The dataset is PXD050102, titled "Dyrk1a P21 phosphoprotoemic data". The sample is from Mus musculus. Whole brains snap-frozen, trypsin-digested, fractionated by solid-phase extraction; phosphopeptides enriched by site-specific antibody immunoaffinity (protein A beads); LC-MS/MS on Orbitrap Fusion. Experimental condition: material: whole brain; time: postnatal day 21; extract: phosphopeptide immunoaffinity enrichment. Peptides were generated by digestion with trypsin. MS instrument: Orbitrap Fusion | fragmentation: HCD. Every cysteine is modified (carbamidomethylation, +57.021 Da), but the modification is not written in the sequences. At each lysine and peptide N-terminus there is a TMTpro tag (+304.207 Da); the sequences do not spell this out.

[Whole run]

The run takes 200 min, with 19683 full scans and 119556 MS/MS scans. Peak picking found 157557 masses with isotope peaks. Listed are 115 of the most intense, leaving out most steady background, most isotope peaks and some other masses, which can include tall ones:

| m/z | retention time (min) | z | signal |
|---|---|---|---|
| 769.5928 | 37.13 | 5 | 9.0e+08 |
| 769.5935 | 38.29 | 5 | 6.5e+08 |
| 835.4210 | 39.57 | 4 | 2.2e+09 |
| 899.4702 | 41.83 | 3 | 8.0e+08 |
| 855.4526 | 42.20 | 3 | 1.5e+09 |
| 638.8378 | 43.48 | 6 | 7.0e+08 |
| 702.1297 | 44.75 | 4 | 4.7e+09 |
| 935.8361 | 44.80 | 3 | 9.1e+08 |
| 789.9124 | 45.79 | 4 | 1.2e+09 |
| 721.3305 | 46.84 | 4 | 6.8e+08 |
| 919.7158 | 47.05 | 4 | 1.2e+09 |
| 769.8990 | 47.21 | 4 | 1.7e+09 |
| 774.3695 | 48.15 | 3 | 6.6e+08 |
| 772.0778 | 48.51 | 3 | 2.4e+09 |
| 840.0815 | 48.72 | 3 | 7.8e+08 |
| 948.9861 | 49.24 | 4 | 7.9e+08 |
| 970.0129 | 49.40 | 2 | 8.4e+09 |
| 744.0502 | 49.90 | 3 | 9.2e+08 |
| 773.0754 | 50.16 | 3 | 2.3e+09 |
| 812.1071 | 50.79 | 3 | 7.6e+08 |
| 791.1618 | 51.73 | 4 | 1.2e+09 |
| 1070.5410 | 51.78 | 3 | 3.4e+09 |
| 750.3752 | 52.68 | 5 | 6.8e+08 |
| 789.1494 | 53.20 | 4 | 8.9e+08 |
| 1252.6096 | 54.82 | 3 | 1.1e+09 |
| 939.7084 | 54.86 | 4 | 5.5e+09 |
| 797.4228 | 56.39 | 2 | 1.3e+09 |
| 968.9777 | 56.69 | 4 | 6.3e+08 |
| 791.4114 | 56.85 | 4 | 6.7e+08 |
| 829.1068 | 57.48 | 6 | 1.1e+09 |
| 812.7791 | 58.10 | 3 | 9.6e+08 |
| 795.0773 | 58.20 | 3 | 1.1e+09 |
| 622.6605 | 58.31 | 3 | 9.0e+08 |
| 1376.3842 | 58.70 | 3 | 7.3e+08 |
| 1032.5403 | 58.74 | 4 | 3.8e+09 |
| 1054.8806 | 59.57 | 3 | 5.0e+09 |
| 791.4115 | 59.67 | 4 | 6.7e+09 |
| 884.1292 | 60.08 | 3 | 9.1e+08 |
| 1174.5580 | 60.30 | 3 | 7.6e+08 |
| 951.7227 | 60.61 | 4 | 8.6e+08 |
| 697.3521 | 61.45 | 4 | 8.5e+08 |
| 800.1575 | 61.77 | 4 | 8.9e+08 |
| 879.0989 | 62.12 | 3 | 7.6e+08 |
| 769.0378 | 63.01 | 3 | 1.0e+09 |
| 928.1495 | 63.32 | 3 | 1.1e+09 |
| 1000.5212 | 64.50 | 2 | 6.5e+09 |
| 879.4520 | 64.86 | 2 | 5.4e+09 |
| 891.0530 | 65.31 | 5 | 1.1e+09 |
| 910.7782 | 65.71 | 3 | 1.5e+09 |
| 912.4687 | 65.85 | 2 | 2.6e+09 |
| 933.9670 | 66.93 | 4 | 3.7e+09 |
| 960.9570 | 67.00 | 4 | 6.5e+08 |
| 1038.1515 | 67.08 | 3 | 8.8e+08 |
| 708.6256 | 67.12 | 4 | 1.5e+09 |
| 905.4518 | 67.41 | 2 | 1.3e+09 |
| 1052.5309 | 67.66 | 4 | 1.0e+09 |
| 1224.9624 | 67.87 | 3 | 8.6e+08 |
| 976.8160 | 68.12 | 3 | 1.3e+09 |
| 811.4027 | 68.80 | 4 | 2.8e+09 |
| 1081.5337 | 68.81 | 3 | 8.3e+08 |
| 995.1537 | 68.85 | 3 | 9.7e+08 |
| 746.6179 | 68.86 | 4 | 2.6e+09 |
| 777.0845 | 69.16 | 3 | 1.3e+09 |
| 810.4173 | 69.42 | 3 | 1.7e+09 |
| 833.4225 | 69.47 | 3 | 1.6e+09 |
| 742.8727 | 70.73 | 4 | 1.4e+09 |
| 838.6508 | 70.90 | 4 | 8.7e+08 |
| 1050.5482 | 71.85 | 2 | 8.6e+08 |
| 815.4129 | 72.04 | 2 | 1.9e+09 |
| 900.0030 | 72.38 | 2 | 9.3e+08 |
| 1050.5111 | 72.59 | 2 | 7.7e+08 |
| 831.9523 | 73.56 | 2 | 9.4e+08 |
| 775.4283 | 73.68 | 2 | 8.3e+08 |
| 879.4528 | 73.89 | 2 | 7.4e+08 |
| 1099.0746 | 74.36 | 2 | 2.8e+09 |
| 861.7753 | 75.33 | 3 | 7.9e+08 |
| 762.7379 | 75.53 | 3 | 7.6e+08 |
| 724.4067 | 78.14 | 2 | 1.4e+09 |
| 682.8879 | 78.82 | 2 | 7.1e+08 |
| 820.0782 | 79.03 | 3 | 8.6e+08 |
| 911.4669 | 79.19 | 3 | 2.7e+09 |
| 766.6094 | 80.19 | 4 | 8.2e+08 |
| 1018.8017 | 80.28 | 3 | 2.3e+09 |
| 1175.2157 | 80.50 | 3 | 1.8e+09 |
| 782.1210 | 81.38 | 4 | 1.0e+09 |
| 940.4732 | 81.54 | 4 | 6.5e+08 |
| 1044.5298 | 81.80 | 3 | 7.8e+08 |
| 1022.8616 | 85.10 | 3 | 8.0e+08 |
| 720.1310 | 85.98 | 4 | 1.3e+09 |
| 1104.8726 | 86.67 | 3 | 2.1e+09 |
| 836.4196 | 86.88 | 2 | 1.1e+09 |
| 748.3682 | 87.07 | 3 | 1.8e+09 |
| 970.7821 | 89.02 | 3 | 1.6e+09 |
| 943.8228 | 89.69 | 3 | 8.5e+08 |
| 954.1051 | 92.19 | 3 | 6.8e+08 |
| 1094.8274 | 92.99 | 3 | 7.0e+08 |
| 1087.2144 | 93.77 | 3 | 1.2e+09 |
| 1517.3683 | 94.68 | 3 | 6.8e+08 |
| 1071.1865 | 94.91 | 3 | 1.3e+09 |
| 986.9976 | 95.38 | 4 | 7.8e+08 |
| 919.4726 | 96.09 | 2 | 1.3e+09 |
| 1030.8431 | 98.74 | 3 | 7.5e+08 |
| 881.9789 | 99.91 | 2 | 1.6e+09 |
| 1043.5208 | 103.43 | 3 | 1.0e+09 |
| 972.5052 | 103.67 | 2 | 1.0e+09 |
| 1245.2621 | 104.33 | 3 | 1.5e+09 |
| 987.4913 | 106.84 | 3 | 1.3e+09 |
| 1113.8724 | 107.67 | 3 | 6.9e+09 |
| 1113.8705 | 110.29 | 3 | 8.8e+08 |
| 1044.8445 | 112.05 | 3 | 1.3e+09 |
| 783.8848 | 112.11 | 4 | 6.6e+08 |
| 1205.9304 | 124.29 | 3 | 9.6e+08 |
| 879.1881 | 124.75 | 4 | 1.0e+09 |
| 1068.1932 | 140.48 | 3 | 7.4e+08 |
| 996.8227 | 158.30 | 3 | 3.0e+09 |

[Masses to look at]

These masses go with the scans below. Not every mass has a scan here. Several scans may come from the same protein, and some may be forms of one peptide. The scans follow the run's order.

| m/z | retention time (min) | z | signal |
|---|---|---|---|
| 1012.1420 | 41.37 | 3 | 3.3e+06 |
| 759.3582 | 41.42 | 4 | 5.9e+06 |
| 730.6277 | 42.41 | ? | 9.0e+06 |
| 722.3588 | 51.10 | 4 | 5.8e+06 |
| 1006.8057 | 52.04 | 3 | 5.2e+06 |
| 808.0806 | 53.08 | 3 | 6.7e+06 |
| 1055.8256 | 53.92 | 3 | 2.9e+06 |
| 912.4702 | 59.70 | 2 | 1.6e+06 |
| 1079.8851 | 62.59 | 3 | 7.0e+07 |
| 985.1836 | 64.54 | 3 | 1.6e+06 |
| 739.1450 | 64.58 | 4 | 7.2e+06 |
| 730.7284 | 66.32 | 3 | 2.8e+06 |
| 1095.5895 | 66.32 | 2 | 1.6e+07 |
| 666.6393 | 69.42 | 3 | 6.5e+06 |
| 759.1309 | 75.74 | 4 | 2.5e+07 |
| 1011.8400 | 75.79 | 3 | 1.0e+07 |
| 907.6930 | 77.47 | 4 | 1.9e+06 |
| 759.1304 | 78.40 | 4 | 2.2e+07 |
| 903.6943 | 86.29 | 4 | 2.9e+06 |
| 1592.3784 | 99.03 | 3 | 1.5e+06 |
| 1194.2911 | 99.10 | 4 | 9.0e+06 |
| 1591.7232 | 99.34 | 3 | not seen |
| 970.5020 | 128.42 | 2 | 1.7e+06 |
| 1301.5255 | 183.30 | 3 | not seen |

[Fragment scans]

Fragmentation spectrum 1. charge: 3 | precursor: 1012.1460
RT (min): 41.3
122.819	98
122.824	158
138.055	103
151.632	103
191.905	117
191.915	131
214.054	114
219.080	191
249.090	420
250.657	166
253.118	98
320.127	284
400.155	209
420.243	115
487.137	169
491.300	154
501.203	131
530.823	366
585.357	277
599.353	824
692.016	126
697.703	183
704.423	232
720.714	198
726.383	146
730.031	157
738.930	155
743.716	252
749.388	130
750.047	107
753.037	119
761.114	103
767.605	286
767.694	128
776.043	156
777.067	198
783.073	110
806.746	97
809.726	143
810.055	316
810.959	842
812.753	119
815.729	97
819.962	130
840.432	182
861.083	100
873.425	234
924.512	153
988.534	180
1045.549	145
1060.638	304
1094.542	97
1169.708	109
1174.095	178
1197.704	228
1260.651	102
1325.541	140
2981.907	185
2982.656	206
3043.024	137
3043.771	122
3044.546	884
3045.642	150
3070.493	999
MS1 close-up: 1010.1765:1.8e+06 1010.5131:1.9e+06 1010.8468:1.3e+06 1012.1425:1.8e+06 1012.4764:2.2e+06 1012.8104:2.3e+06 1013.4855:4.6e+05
Interpreted peaks: y2 at 253.118, int ATM[Oxidation] at 320.127, y3 at 400.155, b1 at 420.243, y4 at 501.203, b4(2+) at 530.823, b5(2+) at 599.353, b7(2+) at 704.423, b8-H2O(2+) at 738.930, b10-H3PO4(2+) at 810.959, b13-H3PO4(2+) at 988.534, b14-H3PO4(2+) at 1045.549, b4 at 1060.638, b14(2+) at 1094.542, a5 at 1169.708, b5 at 1197.704
Suggested sequence: DKAHHPLSGS[Phospho]PEENSSTATM[Oxidation]AY
Confidence: 45%
Other possibilities: DKAHHPLS[Phospho]GSPEENSSTATM[Oxidation]AY, probability 40%
Protein: Rho GTPase-activating protein 32 (Arhgap32, Q811P8)

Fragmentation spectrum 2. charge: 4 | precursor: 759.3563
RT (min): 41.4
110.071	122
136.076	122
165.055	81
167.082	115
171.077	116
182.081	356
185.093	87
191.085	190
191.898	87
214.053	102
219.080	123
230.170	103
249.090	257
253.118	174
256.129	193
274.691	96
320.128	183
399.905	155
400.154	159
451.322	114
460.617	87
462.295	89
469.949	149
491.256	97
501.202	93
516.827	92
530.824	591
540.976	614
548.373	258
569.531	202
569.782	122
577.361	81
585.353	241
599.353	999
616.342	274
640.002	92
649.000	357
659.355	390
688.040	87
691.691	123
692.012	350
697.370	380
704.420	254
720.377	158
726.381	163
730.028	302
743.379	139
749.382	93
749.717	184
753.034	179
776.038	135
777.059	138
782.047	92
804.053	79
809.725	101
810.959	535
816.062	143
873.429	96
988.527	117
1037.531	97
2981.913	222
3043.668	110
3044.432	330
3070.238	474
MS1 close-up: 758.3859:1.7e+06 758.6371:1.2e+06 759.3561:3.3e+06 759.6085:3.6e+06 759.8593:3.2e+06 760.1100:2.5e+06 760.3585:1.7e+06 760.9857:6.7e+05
Interpreted peaks: immonium H at 110.071, immonium Y at 136.076, y1 at 182.081, y2 at 253.118, int ATM[Oxidation] at 320.128, b5(3+) at 399.905, y3 at 400.154, b3(2+) at 462.295, b7(3+) at 469.949, y4 at 501.202, b4(2+) at 530.824, b5(2+) at 599.353, b12(3+) at 649.000, b13(3+) at 692.012, b7(2+) at 704.420, b14(3+) at 730.028, b10-H3PO4(2+) at 810.959, b13-H3PO4(2+) at 988.527
Suggested sequence: DKAHHPLSGS[Phospho]PEENSSTATM[Oxidation]AY
Confidence: 85%
Other possibilities: DKAHHPLS[Phospho]GSPEENSSTATM[Oxidation]AY, probability 15%
Protein: Rho GTPase-activating protein 32 (Arhgap32, Q811P8)

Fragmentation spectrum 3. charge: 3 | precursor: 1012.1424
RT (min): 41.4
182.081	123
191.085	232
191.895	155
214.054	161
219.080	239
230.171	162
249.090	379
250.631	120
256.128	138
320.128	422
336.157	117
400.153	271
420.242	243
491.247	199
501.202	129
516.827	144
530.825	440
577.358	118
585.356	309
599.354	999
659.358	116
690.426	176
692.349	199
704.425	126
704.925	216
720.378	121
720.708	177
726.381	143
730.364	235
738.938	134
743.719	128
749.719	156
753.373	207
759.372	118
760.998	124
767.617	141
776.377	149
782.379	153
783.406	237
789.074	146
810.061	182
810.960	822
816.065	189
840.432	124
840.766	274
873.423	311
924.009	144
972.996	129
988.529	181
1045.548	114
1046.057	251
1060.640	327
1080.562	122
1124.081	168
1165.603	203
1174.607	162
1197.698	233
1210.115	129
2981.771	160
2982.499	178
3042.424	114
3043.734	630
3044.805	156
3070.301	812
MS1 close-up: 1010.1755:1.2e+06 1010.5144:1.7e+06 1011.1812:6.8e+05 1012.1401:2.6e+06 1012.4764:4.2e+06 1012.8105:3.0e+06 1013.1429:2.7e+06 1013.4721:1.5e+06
The same neutral mass as scan 2, in a different charge state and at about the same time. The peaks in common include that scan's b4(2+), b5(2+), b7(2+), y1, y3 and y4.
Interpreted peaks: y1 at 182.081, int ATM[Oxidation] at 320.128, y3-CH4SO at 336.157, y3 at 400.153, b1 at 420.242, y4 at 501.202, b4(2+) at 530.825, b5(2+) at 599.354, b7(2+) at 704.425, b7(2+) 13C at 704.925, b8-H2O(2+) at 738.938, b10-H3PO4(2+) at 810.960, b12-H3PO4(2+) at 924.009, b12(2+) at 972.996, b13-H3PO4(2+) at 988.529, b14-H3PO4(2+) at 1045.548, b14-H3PO4(2+) 13C at 1046.057, b4 at 1060.640, b5 at 1197.698
Suggested sequence: DKAHHPLSGS[Phospho]PEENSSTATM[Oxidation]AY
Confidence: 55%
Other possibilities: DKAHHPLS[Phospho]GSPEENSSTATM[Oxidation]AY, probability 40%
Protein: Rho GTPase-activating protein 32 (Arhgap32, Q811P8)

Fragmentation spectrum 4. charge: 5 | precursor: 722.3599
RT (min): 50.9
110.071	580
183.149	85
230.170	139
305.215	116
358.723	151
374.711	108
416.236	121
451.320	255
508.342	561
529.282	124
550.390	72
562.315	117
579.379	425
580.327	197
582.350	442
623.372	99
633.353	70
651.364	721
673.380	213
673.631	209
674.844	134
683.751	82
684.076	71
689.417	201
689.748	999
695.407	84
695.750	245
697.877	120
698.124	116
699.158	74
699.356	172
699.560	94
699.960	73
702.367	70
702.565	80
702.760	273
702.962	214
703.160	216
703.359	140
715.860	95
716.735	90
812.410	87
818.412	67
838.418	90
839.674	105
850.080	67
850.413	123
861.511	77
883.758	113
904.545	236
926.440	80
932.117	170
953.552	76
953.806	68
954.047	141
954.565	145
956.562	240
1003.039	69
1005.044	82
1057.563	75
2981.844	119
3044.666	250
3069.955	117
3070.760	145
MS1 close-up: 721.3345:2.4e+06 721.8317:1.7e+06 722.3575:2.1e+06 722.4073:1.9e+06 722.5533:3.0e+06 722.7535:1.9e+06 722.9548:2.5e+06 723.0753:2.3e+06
Interpreted peaks: immonium H at 110.071, tag ion at 305.215, y4(2+) at 358.723, y5(2+) at 416.236, y1 at 451.320, y2 at 508.342, y7(2+) at 529.282, b3-H2O at 562.315, y3 at 579.379, b3 at 580.327, a4 at 623.372, b4-H2O at 633.353, b4 at 651.364, y10(2+) at 674.844, precursor-H3PO4(5+) at 702.760, precursor-H3PO4(5+) 13C at 702.962, precursor-H3PO4(5+) 13C2 at 703.160, precursor-H3PO4(5+) 13C3 at 703.359, b20(3+) at 926.440, y7 at 1057.563
Suggested sequence: STSAPLTDS[Phospho]EKSDDHGSFPEDHAGK
Confidence: 40%
Other possibilities: STSAPLTDSEKS[Phospho]DDHGSFPEDHAGK, probability 25%; STSAPLT[Phospho]DSEKSDDHGSFPEDHAGK, probability 20%; none of these, probability 15%
Protein: Rho GTPase-activating protein 32 (Arhgap32, Q811P8)

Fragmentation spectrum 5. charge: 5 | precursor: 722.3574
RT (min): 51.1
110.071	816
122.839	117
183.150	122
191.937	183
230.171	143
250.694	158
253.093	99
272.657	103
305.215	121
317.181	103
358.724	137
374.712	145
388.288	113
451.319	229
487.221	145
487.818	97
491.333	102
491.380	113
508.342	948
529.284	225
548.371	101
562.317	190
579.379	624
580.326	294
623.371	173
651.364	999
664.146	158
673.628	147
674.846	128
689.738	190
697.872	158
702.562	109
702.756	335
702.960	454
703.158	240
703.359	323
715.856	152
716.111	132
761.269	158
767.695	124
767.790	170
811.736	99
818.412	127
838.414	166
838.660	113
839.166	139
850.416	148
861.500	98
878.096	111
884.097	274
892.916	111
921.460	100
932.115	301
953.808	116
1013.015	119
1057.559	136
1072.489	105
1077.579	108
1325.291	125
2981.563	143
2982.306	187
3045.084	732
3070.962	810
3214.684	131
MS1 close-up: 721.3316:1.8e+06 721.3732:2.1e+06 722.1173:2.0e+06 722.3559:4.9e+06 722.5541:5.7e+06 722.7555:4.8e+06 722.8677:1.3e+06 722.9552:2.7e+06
Interpreted peaks: immonium H at 110.071, tag ion at 305.215, y4(2+) at 358.724, y1 at 451.319, y2 at 508.342, y7(2+) at 529.284, b3-H2O at 562.317, y3 at 579.379, b3 at 580.326, a4 at 623.371, b4 at 651.364, y10(2+) at 674.846, precursor-H3PO4(5+) at 702.756, precursor-H3PO4(5+) 13C at 702.960, precursor-H3PO4(5+) 13C2 at 703.158, precursor-H3PO4(5+) 13C3 at 703.359, b6 at 861.500, y14-H3PO4(2+) at 892.916, b14-H3PO4(2+) at 1013.015, y7 at 1057.559, b8 at 1077.579
Suggested sequence: STSAPLTDSEKS[Phospho]DDHGSFPEDHAGK
Confidence: 80%
Other possibilities: STSAPLTDS[Phospho]EKSDDHGSFPEDHAGK, probability 15%
Protein: Rho GTPase-activating protein 32 (Arhgap32, Q811P8)

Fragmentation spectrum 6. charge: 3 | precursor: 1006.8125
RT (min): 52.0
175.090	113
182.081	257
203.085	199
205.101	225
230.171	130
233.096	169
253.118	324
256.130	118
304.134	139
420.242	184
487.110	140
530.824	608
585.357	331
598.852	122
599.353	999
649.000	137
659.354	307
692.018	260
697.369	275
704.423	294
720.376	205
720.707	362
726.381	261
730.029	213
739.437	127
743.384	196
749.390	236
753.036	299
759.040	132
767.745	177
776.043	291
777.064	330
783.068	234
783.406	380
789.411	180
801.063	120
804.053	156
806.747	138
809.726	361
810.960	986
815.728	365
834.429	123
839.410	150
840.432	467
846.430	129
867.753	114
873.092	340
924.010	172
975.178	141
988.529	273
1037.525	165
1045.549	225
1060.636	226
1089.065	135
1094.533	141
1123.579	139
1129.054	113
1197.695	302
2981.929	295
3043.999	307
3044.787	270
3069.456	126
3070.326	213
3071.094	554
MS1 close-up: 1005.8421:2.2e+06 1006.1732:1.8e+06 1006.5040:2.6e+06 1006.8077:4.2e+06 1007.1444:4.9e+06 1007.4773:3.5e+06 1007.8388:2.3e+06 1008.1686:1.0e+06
Relative to scan 2, the neutral mass is about 15.98 Da lighter. Recurring here: scan 2's b4(2+), b5(2+), b7(2+), y1 and y2.
Interpreted peaks: y1 at 182.081, y2 at 253.118, int ATM at 304.134, b1 at 420.242, b4(2+) at 530.824, b5(2+) at 599.353, b7(2+) at 704.423, b10-H3PO4(2+) at 810.960, b12-H3PO4(2+) at 924.010, b13-H3PO4(2+) at 988.529, b13(2+) at 1037.525, b14-H3PO4(2+) at 1045.549, b4 at 1060.636, b15-H3PO4(2+) at 1089.065, b14(2+) at 1094.533, b15-H2O(2+) at 1129.054, b5 at 1197.695
Suggested sequence: DKAHHPLSGS[Phospho]PEENSSTATMAY
Confidence: 90%
Other possibilities: DKAHHPLS[Phospho]GSPEENSSTATMAY, probability 10%
Protein: Rho GTPase-activating protein 32 (Arhgap32, Q811P8)

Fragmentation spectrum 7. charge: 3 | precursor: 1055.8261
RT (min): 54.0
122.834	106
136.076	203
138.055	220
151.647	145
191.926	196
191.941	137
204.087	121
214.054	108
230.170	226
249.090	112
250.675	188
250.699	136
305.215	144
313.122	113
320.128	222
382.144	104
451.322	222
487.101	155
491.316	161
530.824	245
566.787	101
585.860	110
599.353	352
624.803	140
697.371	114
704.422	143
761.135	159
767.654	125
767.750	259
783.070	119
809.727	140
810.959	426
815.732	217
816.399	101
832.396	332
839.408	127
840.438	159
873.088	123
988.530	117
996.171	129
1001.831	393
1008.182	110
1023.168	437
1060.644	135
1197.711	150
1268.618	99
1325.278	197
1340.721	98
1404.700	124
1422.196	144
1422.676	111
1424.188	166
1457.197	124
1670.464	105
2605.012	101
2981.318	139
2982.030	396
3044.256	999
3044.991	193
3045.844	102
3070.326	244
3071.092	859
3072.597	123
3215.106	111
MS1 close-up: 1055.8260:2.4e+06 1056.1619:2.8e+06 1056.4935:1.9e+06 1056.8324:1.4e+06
Compared with scan 2, this peptide measures about 131.06 Da heavier. The peaks in common include that scan's b4(2+), b5(2+) and b7(2+).
Interpreted peaks: immonium Y at 136.076, tag ion at 305.215, y2 at 313.122, b4(2+) at 530.824, b5(2+) at 599.353, b7(2+) at 704.422, b10-H3PO4(2+) at 810.959, b13-H3PO4(2+) at 988.530, precursor-H3PO4(3+) at 1023.168, b4 at 1060.644, b5 at 1197.711
Suggested sequence: DKAHHPLSGS[Phospho]PEENSSTATM[Oxidation]AYM
Confidence: 70%
Other possibilities: DKAHHPLSGS[Phospho]PEENSSTATMAYM[Oxidation], probability 10%; DKAHHPLS[Phospho]GSPEENSSTATM[Oxidation]AYM, probability 5%
Protein: Rho GTPase-activating protein 32 (Arhgap32, Q811P8)

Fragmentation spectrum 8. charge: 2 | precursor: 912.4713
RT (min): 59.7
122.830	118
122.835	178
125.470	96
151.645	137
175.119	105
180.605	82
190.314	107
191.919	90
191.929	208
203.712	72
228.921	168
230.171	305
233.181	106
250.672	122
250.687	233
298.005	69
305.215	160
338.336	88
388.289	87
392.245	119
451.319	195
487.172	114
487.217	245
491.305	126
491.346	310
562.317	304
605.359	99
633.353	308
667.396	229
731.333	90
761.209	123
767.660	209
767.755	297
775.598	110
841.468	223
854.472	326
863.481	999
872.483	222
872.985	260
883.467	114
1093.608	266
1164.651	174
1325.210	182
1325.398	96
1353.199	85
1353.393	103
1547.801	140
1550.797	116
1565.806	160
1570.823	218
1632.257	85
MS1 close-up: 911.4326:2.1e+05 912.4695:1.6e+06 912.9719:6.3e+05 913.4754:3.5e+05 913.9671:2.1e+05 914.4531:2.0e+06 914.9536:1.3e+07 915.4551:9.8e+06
Interpreted peaks: tag ion at 305.215, b1 at 392.245, y1 at 451.319, b3-H3PO4 at 562.317, b4-H3PO4 at 633.353, y3 at 667.396, b4 at 731.333, precursor-H3PO4(2+) at 863.481, y5 at 883.467, y7 at 1093.608, y8 at 1164.651
Suggested sequence: STS[Phospho]APLTDSEK
Confidence: 75%
Other possibilities: ST[Phospho]SAPLTDSEK, probability 20%
Protein: Rho GTPase-activating protein 32 (Arhgap32, Q811P8)

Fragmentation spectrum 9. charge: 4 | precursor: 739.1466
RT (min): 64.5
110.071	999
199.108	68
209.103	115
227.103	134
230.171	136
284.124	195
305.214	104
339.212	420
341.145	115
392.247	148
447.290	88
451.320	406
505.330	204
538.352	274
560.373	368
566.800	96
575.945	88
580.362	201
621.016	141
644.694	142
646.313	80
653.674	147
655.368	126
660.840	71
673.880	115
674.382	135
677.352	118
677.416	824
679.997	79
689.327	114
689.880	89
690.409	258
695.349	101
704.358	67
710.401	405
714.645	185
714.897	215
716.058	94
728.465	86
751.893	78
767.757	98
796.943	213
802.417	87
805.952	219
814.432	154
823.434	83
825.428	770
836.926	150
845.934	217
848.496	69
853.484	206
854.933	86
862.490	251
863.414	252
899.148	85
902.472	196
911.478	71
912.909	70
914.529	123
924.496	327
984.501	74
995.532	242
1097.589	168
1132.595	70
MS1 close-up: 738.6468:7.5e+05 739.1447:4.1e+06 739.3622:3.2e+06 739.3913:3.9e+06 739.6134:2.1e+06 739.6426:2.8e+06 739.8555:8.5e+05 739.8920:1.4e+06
Interpreted peaks: immonium H at 110.071, int HA at 209.103, tag ion at 305.214, b1 at 392.247, y1 at 451.320, y2 at 538.352, y8(2+) at 566.800, b12(3+) at 653.674, b7-H3PO4(2+) at 655.368, b6(2+) at 660.840, b13(3+) at 677.352, b7-H2O(2+) at 695.349, b7(2+) at 704.358, y4 at 710.401, precursor-H3PO4(4+) at 714.645, precursor-H3PO4(4+) 13C at 714.897, b8-H2O(2+) at 751.893, b9-H2O(2+) at 802.417, b10-H3PO4(2+) at 805.952, y5 at 825.428, b10-H2O(2+) at 845.934, b10(2+) at 854.933, b11-H3PO4(2+) at 862.490, b11-H2O(2+) at 902.472, b11(2+) at 911.478, y6 at 924.496, y7 at 995.532, y8 at 1132.595
Suggested sequence: SAKS[Phospho]EESLTSLHAVDGDSK
Confidence: 65%
Other possibilities: SAKSEES[Phospho]LTSLHAVDGDSK, probability 15%; S[Phospho]AKSEESLTSLHAVDGDSK, probability 10%
Protein: Rho GTPase-activating protein 32 (Arhgap32, Q811P8)

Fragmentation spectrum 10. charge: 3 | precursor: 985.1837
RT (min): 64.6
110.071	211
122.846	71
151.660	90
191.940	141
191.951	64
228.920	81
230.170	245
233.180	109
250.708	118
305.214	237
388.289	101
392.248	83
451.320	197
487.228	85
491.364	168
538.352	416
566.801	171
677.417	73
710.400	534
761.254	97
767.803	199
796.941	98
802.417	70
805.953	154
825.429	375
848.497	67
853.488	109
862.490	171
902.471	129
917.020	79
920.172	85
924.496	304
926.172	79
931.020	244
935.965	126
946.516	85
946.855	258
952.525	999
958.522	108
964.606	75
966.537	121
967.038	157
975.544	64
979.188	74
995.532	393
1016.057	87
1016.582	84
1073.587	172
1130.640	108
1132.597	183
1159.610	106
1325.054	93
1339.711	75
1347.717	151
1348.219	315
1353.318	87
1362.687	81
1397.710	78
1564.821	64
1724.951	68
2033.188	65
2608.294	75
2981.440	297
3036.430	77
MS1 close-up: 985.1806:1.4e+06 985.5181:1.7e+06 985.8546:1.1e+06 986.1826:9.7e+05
Interpreted peaks: immonium H at 110.071, tag ion at 305.214, b1 at 392.248, y1 at 451.320, y2 at 538.352, y8(2+) at 566.801, y4 at 710.400, b9-H2O(2+) at 802.417, b10-H3PO4(2+) at 805.953, y5 at 825.429, b11-H3PO4(2+) at 862.490, b11-H2O(2+) at 902.471, y6 at 924.496, b12-H3PO4(2+) at 931.020, precursor-H3PO4(3+) at 952.525, b4-H3PO4 at 964.606, b13-H3PO4(2+) at 966.537, b13-H3PO4(2+) 13C at 967.038, precursor-H2O(3+) at 979.188, y7 at 995.532, b15-H3PO4(2+) at 1073.587, y8 at 1132.597, b17-H3PO4(2+) at 1159.610
Suggested sequence: SAKS[Phospho]EESLTSLHAVDGDSK
Confidence: 50%
Other possibilities: SAKSEES[Phospho]LTSLHAVDGDSK, probability 15%; SAKSEESLTS[Phospho]LHAVDGDSK, probability 15%; S[Phospho]AKSEESLTSLHAVDGDSK, probability 10%
Protein: Rho GTPase-activating protein 32 (Arhgap32, Q811P8)

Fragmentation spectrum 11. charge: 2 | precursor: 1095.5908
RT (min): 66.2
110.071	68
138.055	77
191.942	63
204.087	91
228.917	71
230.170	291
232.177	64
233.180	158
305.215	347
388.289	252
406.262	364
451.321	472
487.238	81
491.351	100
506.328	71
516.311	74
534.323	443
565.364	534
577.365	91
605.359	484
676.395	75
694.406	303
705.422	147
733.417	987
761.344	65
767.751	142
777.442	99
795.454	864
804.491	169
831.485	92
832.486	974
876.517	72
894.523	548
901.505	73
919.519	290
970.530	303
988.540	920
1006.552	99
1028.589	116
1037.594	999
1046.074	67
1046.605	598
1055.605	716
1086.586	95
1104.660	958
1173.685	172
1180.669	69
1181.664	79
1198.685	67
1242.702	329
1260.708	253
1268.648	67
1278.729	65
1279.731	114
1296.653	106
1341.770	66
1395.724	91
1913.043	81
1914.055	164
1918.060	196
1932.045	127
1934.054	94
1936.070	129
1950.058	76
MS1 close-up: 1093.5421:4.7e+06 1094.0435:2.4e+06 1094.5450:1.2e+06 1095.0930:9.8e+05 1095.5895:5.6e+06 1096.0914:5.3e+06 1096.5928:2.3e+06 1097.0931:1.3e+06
Interpreted peaks: tag ion at 305.215, b1 at 406.262, y1 at 451.321, a2 at 506.328, b2-H2O at 516.311, b2 at 534.323, y2 at 565.364, a3 at 577.365, b3 at 605.359, y3-H2O at 676.395, y3 at 694.406, a4 at 705.422, b4 at 733.417, y4-H2O at 777.442, y4 at 795.454, a5 at 804.491, b5 at 832.486, y5-H2O at 876.517, y5 at 894.523, b6-H2O at 901.505, b6 at 919.519, b7-H3PO4 at 988.540, precursor-H3PO4(2+) at 1046.605, precursor-H2O(2+) at 1086.586, y7 at 1104.660, y8-H3PO4 at 1173.685, b9-H3PO4 at 1198.685, y9-H3PO4 at 1260.708, b9 at 1296.653, b10 at 1395.724
Suggested sequence: TQAQVSS[Phospho]PIVTENK
Confidence: 99%
Protein: Rho GTPase-activating protein 32 (Arhgap32, Q811P8)

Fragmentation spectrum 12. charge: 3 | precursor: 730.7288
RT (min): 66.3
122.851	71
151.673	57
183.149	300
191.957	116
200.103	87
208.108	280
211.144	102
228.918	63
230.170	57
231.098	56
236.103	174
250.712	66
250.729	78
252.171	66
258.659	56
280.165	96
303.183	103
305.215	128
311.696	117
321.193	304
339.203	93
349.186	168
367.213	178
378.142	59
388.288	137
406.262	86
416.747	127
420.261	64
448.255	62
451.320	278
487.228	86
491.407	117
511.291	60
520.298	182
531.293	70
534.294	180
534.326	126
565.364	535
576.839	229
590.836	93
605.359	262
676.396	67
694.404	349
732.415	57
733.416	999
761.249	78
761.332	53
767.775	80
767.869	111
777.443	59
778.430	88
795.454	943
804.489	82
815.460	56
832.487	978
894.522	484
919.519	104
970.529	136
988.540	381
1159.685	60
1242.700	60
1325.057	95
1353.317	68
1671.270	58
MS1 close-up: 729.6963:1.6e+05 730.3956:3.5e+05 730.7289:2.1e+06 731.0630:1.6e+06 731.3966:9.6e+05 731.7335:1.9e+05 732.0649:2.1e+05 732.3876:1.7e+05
The same neutral mass as scan 11, at another charge and at about the same time. Recurring here: scan 11's b4, b5, b6, y1, y2, y3, y4 and y5.
Interpreted peaks: int PI-CO at 183.149, int QA at 200.103, int PI at 211.144, int TE at 231.098, tag ion at 305.215, int S[Phospho]PI at 378.142, b1 at 406.262, y1 at 451.320, b2 at 534.326, y2 at 565.364, b3 at 605.359, y3-H2O at 676.396, y3 at 694.404, b4 at 733.416, y4-H2O at 777.443, y4-NH3 at 778.430, y4 at 795.454, a5 at 804.489, b5-NH3 at 815.460, b5 at 832.487, y5 at 894.522, b6 at 919.519, b7-H3PO4 at 988.540
Suggested sequence: TQAQVSS[Phospho]PIVTENK
Confidence: 98%
Protein: Rho GTPase-activating protein 32 (Arhgap32, Q811P8)

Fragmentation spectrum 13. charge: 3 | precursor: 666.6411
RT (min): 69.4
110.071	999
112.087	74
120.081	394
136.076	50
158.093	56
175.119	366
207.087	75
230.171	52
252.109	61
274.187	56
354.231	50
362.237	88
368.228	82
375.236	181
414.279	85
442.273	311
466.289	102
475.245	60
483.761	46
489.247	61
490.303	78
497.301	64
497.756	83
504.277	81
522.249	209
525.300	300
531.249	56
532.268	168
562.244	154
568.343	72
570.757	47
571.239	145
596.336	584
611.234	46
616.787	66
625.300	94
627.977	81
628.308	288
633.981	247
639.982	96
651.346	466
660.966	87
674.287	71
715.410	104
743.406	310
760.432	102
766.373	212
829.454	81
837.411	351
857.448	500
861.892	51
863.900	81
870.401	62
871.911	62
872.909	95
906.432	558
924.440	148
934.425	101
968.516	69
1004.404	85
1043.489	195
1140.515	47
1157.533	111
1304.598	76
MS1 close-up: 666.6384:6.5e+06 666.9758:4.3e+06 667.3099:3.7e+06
Interpreted peaks: immonium H at 110.071, immonium R-NH3 at 112.087, immonium F at 120.081, immonium Y at 136.076, y1-NH3 at 158.093, y1 at 175.119, int NH at 252.109, y2 at 274.187, b1 at 362.237, y3 at 375.236, b6-NH3(2+) at 489.247, a2 at 497.301, b6(2+) at 497.756, y4 at 504.277, y9-H3PO4(2+) at 522.249, b2 at 525.300, b7-H3PO4(2+) at 532.268, a3 at 568.343, y9(2+) at 571.239, b3 at 596.336, b9-H3PO4(2+) at 625.300, precursor-H3PO4(3+) at 633.981, y5 at 651.346, precursor-NH3(3+) at 660.966, b9(2+) at 674.287, a4 at 715.410, b4 at 743.406, y6 at 766.373, a5 at 829.454, y7 at 837.411, b5 at 857.448, y8-H3PO4 at 906.432, y8 at 1004.404, y9-H3PO4 at 1043.489, y10-H3PO4 at 1157.533, y11-H3PO4 at 1304.598
Suggested sequence: GYAFNHS[Phospho]ADFETVR
Confidence: 99%
Protein: Actin-related protein 2 (Actr2, P61161)

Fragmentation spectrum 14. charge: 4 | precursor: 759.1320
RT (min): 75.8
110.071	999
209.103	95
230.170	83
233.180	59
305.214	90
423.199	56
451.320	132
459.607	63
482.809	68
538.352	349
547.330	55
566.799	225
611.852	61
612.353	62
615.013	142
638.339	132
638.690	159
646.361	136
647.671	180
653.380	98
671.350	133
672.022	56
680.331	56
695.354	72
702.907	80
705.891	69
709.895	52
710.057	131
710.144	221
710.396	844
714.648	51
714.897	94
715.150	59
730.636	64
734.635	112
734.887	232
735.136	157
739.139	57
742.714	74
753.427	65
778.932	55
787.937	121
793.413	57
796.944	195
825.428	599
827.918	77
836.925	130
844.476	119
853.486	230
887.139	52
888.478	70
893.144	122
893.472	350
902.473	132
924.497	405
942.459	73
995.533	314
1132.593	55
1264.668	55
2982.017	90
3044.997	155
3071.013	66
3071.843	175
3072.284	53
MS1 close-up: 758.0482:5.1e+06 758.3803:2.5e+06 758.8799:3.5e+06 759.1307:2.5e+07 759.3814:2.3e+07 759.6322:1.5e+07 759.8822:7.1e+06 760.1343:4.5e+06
Interpreted peaks: immonium H at 110.071, int HA at 209.103, tag ion at 305.214, int HAVD at 423.199, y1 at 451.320, b4-H3PO4(2+) at 482.809, y2 at 538.352, b5-H3PO4(2+) at 547.330, y8(2+) at 566.799, b6-H3PO4(2+) at 611.852, b6-H3PO4(2+) 13C at 612.353, y3 at 653.380, b12(3+) at 680.331, b7-H3PO4(2+) at 695.354, y4 at 710.396, precursor-H3PO4(4+) at 734.635, precursor-H3PO4(4+) 13C at 734.887, precursor-H3PO4(4+) 13C2 at 735.136, y5 at 825.428, b11-H3PO4(2+) at 902.473, y6 at 924.497, b11-H2O(2+) at 942.459, y7 at 995.533, y8 at 1132.593
Suggested sequence: S[Phospho]AKSEES[Phospho]LTSLHAVDGDSK
Confidence: 60%
Other possibilities: SAKS[Phospho]EES[Phospho]LTSLHAVDGDSK, probability 30%
Protein: Rho GTPase-activating protein 32 (Arhgap32, Q811P8)

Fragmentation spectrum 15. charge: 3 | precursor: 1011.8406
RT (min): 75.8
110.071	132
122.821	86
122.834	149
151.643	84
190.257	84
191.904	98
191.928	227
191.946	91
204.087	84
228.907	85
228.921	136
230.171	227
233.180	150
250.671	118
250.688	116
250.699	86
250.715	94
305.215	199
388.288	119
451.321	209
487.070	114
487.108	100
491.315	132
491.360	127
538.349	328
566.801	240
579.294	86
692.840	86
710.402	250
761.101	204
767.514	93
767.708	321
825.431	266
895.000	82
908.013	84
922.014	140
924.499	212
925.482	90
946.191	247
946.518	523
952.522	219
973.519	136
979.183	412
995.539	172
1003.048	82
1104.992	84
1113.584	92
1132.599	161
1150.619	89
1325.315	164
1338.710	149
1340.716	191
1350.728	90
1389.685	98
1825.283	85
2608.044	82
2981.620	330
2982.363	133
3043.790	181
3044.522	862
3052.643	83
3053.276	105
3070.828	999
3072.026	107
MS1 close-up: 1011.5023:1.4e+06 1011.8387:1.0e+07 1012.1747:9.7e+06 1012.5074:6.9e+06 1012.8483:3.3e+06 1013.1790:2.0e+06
Interpreted peaks: immonium H at 110.071, tag ion at 305.215, y1 at 451.321, y2 at 538.349, y8(2+) at 566.801, y4 at 710.402, y5 at 825.431, y6 at 924.499, precursor-H3PO4(3+) at 979.183, y7 at 995.539, y8 at 1132.599, b7-H3PO4 at 1389.685
Suggested sequence: SAKS[Phospho]EES[Phospho]LTSLHAVDGDSK
Confidence: 30%
Other possibilities: S[Phospho]AKSEES[Phospho]LTSLHAVDGDSK, probability 20%; S[Phospho]AKS[Phospho]EESLTSLHAVDGDSK, probability 20%; SAKS[Phospho]EESLTS[Phospho]LHAVDGDSK, probability 5%; none of these, probability 25%
Protein: Rho GTPase-activating protein 32 (Arhgap32, Q811P8), if the peptide is right

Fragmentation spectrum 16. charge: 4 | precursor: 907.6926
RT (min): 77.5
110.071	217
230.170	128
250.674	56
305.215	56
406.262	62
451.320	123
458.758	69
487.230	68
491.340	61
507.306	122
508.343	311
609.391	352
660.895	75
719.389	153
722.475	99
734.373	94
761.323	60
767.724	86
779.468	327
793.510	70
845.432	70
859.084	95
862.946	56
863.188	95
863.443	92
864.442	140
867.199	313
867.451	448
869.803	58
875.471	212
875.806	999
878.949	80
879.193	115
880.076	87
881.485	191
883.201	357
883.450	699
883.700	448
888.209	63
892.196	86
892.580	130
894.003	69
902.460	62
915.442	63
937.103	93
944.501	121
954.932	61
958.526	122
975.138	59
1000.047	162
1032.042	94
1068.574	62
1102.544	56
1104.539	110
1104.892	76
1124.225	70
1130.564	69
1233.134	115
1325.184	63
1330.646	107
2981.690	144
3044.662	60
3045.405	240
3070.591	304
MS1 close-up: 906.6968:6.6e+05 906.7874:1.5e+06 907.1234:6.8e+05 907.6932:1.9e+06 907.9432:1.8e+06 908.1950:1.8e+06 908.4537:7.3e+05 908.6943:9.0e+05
Interpreted peaks: immonium H at 110.071, tag ion at 305.215, b1 at 406.262, y1 at 451.320, b2 at 507.306, y2 at 508.343, y3 at 609.391, b4 at 719.389, y4 at 722.475, y12(2+) at 779.468, y5 at 793.510, b6-H3PO4 at 845.432, precursor-H3PO4(4+) at 883.201, precursor-H3PO4(4+) 13C at 883.450, precursor-H3PO4(4+) 13C2 at 883.700, y6 at 892.580, y14(2+) at 894.003, b7-H3PO4 at 944.501, y15(2+) at 958.526, y16-CH4SO(2+) at 1000.047, y16(2+) at 1032.042, b9-H3PO4 at 1130.564, b11-H3PO4 at 1330.646
Suggested sequence: TTPDGS[Phospho]VGEAEHM[Oxidation]ENDSRPLPDVALTGK
Confidence: 99%
Protein: Protocadherin 7 (Pcdh7, A0A0A6YY83)

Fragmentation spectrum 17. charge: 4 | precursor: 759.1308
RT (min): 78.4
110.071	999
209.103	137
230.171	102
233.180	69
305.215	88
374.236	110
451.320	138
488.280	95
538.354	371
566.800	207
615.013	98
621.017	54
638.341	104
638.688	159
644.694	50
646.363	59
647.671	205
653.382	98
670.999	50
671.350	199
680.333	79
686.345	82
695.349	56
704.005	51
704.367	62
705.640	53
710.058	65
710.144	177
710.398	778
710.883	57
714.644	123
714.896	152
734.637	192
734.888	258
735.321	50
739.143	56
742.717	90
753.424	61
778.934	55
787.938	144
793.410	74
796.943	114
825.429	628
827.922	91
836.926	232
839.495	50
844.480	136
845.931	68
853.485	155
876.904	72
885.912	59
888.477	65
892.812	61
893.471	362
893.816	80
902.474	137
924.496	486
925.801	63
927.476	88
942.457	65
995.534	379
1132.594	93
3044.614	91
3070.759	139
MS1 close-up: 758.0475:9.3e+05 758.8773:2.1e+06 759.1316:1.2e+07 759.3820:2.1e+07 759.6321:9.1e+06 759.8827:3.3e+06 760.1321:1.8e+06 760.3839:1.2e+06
Interpreted peaks: immonium H at 110.071, int HA at 209.103, tag ion at 305.215, y1 at 451.320, b3(2+) at 488.280, y2 at 538.354, y8(2+) at 566.800, y3 at 653.382, b12(3+) at 680.333, b7-H3PO4(2+) at 695.349, b13(3+) at 704.005, y4 at 710.398, precursor-H3PO4(4+) at 734.637, precursor-H3PO4(4+) 13C at 734.888, y5 at 825.429, b10-H3PO4(2+) at 845.931, b10-H2O(2+) at 885.912, b11-H3PO4(2+) at 902.474, y6 at 924.496, b11-H2O(2+) at 942.457, y7 at 995.534, y8 at 1132.594
Suggested sequence: S[Phospho]AKSEES[Phospho]LTSLHAVDGDSK
Confidence: 50%
Other possibilities: S[Phospho]AKS[Phospho]EESLTSLHAVDGDSK, probability 40%
Protein: Rho GTPase-activating protein 32 (Arhgap32, Q811P8)

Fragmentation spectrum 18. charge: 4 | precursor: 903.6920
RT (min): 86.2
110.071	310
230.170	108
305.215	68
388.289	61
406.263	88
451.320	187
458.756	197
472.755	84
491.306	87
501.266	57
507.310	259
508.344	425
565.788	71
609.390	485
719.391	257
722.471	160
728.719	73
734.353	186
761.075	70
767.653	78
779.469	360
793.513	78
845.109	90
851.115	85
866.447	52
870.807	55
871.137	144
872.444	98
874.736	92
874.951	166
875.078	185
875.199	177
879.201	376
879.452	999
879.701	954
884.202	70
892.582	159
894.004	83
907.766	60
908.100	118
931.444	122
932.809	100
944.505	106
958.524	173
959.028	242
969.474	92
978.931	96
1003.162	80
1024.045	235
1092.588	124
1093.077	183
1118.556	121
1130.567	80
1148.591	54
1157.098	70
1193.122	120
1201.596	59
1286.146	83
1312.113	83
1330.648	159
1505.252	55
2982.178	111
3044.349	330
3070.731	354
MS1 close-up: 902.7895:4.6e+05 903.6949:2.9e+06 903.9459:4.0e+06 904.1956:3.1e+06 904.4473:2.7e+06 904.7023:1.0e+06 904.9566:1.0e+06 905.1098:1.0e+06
Compared with scan 16, the neutral mass is about 16.00 Da lighter. Shared peaks include scan 16's y2, y3, y4, y5, y6, y12(2+), y14(2+) and y15(2+). Moved by the same mass, divided by the ion's charge: scan 16's y16(2+) to 1024.045.
Interpreted peaks: immonium H at 110.071, tag ion at 305.215, b1 at 406.263, y1 at 451.320, b2 at 507.310, y2 at 508.344, y3 at 609.390, b4 at 719.391, y4 at 722.471, y17(3+) at 728.719, b12-H3PO4(2+) at 734.353, y12(2+) at 779.469, y5 at 793.513, precursor-H3PO4(4+) at 879.201, precursor-H3PO4(4+) 13C at 879.452, precursor-H3PO4(4+) 13C2 at 879.701, y6 at 892.582, y14(2+) at 894.004, b7-H3PO4 at 944.505, y15(2+) at 958.524, y15(2+) 13C at 959.028, b16-H3PO4(2+) at 978.931, y16(2+) at 1024.045, b9-H3PO4 at 1130.567, y18-NH3(2+) at 1148.591, y18(2+) at 1157.098, b10-H3PO4 at 1201.596, b11-H3PO4 at 1330.648
Suggested sequence: TTPDGS[Phospho]VGEAEHMENDSRPLPDVALTGK
Confidence: 99%
Protein: Protocadherin 7 (Pcdh7, A0A0A6YY83)

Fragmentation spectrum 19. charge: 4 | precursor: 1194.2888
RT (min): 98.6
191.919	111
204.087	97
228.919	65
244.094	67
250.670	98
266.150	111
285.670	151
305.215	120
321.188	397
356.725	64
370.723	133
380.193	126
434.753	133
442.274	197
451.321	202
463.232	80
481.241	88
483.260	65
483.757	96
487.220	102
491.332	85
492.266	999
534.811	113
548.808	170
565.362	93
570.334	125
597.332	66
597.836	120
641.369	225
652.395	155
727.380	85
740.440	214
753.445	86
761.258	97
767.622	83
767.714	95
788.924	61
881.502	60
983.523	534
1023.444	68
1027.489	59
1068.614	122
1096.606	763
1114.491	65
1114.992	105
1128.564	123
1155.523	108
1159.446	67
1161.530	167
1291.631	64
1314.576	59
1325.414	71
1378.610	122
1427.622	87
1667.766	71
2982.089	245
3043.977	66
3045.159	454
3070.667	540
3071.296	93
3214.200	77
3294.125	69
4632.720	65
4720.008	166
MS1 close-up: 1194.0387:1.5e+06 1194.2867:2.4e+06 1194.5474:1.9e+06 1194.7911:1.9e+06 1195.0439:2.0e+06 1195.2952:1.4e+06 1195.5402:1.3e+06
Interpreted peaks: int QD at 244.094, int PPA at 266.150, b2(2+) at 285.670, tag ion at 305.215, b3(2+) at 321.188, b4(2+) at 370.723, int PPAN at 380.193, b5(2+) at 434.753, b1 at 442.274, y1 at 451.321, int PPANT at 481.241, b6-H2O(2+) at 483.260, b6-NH3(2+) at 483.757, b6(2+) at 492.266, b7(2+) at 548.808, y2 at 565.362, b2 at 570.334, b8(2+) at 597.332, b8(2+) 13C at 597.836, b3 at 641.369, y3 at 652.395, b4 at 740.440, y4 at 753.445, b12(2+) at 788.924, y5 at 881.502, b6 at 983.523, y15-H3PO4(2+) at 1023.444, a7 at 1068.614, b7 at 1096.606, y7 at 1128.564, y8 at 1291.631
Suggested sequence: HQAVQDLPPANTFVGAGDNIS[Phospho]IGSDHCS[Phospho]EYSCQTSNK picked at isotope +1
Confidence: 40%
Other possibilities: HQAVQDLPPANTFVGAGDNIS[Phospho]IGS[Phospho]DHCSEYSCQTSNK picked at isotope +1, probability 25%; HQAVQDLPPANTFVGAGDNISIGS[Phospho]DHCS[Phospho]EYSCQTSNK picked at isotope +1, probability 10%; HQAVQDLPPANTFVGAGDN[Deamidated]IS[Phospho]IGS[Phospho]DHCSEYSCQTSNK, probability 5%; none of these, probability 20%
Protein: Protocadherin 7 (Pcdh7, A0A0A6YY83)

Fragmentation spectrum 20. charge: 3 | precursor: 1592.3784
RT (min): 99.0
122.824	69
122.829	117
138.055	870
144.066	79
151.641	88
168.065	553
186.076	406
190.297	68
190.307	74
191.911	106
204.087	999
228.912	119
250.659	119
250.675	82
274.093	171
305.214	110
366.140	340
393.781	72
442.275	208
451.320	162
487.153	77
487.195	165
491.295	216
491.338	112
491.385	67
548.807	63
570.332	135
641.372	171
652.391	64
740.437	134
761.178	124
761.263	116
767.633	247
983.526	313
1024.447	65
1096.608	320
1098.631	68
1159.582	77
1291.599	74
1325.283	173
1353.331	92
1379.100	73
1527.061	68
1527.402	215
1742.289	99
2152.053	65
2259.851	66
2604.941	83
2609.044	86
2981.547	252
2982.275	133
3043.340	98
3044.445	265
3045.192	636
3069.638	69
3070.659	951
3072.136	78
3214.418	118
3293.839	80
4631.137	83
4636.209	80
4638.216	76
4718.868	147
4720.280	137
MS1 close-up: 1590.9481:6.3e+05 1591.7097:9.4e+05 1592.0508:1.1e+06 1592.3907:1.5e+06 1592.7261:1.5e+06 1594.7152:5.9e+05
Interpreted peaks: none made
Suggested sequence: no reliable match

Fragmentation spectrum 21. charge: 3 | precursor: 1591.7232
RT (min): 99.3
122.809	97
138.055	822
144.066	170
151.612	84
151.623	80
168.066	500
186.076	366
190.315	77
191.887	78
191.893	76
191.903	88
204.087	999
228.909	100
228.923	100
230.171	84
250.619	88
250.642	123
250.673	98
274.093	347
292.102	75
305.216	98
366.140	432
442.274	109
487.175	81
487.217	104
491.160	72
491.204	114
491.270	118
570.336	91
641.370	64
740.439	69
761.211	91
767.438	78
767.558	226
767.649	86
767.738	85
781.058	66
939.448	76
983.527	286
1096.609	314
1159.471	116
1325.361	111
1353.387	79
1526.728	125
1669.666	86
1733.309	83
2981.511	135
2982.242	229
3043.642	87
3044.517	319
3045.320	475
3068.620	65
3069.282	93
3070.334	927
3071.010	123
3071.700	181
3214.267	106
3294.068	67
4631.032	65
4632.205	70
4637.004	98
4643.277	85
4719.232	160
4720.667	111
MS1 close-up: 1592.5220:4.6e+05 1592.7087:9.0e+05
Interpreted peaks: none made
Suggested sequence: no confident match

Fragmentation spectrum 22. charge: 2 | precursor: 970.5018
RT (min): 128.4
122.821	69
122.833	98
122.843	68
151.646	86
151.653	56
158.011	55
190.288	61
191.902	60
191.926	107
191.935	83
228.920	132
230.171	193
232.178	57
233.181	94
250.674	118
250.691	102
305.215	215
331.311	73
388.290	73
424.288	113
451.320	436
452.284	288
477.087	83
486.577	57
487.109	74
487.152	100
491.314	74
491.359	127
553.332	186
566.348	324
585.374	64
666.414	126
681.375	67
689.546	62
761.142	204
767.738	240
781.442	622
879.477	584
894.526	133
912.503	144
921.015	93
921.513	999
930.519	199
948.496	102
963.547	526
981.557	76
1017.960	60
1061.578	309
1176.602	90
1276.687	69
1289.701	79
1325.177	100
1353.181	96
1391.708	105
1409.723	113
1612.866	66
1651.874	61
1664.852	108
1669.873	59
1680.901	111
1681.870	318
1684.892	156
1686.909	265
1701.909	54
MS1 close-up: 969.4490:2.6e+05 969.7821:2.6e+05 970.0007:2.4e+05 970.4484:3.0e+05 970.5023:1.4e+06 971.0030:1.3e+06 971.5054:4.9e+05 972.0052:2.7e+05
Interpreted peaks: tag ion at 305.215, a1 at 424.288, y1 at 451.320, b1 at 452.284, b2 at 553.332, y2 at 566.348, b3 at 666.414, y3 at 681.375, b4 at 781.442, y5 at 879.477, b5 at 894.526, precursor-H3PO4(2+) at 921.513, y6-H3PO4 at 948.496, b6-H3PO4 at 963.547, y7-H3PO4 at 1061.578, y8-H3PO4 at 1176.602, b9-H3PO4 at 1276.687, y9-H3PO4 at 1289.701, b10-H3PO4 at 1391.708
Suggested sequence: FTLDLS[Phospho]PTDDK
Confidence: 98%
Protein: Rho GTPase-activating protein 32 (Arhgap32, Q811P8)

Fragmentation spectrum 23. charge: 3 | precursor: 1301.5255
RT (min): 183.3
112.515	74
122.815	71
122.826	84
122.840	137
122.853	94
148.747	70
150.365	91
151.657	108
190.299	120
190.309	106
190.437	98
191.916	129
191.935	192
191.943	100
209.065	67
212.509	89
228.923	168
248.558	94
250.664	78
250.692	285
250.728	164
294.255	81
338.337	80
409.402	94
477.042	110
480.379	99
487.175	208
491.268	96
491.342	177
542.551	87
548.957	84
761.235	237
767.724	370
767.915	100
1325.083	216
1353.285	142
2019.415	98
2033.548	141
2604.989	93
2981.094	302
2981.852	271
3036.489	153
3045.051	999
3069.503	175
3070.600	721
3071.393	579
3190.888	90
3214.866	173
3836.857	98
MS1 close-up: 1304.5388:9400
Interpreted peaks: none made
Suggested sequence: no peptide assigned

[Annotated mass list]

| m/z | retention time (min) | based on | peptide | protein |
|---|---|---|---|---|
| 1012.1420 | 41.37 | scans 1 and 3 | DKAHHPLSGS[Phospho]PEENSSTATM[Oxidation]AY (site uncertain) | Arhgap32 |
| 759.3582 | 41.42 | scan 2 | DKAHHPLSGS[Phospho]PEENSSTATM[Oxidation]AY (site uncertain) | Arhgap32 |
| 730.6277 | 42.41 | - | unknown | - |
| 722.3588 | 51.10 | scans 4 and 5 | STSAPLTDSEKS[Phospho]DDHGSFPEDHAGK (site uncertain) | Arhgap32 |
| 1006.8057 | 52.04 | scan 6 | DKAHHPLSGS[Phospho]PEENSSTATMAY (site uncertain) | Arhgap32 |
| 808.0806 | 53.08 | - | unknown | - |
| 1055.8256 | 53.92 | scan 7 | DKAHHPLSGS[Phospho]PEENSSTATM[Oxidation]AYM (site uncertain) | Arhgap32 |
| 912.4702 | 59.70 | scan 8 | STS[Phospho]APLTDSEK (site uncertain) | Arhgap32 |
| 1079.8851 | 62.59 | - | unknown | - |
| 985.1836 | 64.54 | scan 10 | SAKS[Phospho]EESLTSLHAVDGDSK (site uncertain) | Arhgap32 |
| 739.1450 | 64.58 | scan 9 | SAKS[Phospho]EESLTSLHAVDGDSK (site uncertain) | Arhgap32 |
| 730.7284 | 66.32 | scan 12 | TQAQVSS[Phospho]PIVTENK | Arhgap32 |
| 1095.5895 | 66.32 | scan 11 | TQAQVSS[Phospho]PIVTENK | Arhgap32 |
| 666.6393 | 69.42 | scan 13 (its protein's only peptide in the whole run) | GYAFNHS[Phospho]ADFETVR | Actr2 (rests on one peptide) |
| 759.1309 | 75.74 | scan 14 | S[Phospho]AKSEES[Phospho]LTSLHAVDGDSK (site uncertain) | Arhgap32 |
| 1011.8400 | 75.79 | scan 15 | SAKS[Phospho]EES[Phospho]LTSLHAVDGDSK (only a guess) | Arhgap32, if the peptide is right |
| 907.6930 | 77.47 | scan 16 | TTPDGS[Phospho]VGEAEHM[Oxidation]ENDSRPLPDVALTGK | Pcdh7 |
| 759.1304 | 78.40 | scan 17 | S[Phospho]AKSEES[Phospho]LTSLHAVDGDSK (site uncertain) | Arhgap32 |
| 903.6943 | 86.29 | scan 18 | TTPDGS[Phospho]VGEAEHMENDSRPLPDVALTGK | Pcdh7 |
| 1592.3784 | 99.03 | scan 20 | unknown | - |
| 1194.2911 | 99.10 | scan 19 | HQAVQDLPPANTFVGAGDNIS[Phospho]IGSDHCS[Phospho]EYSCQTSNK picked at isotope +1 (modification uncertain) | Pcdh7 |
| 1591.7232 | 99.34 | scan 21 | unknown | - |
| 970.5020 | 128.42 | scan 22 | FTLDLS[Phospho]PTDDK | Arhgap32 |
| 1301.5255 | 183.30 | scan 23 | unknown | - |

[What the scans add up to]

- Scans 1, 2, 3, 4, 5, 6, 7, 8, 9, 10, 11, 12, 14, 17 and 22: 7 peptides of Rho GTPase-activating protein 32 (Arhgap32, Q811P8). These scans cover residues 607-620, 703-721, 866-876, 1168-1192 and 1246-1268 of its 2089 residues. Scan 15 may belong here too.
- Scans 16, 18 and 19: 2 peptides of Protocadherin 7 (Pcdh7, A0A0A6YY83). These scans cover residues 1018-1054 and 1116-1143 of its 1255 residues.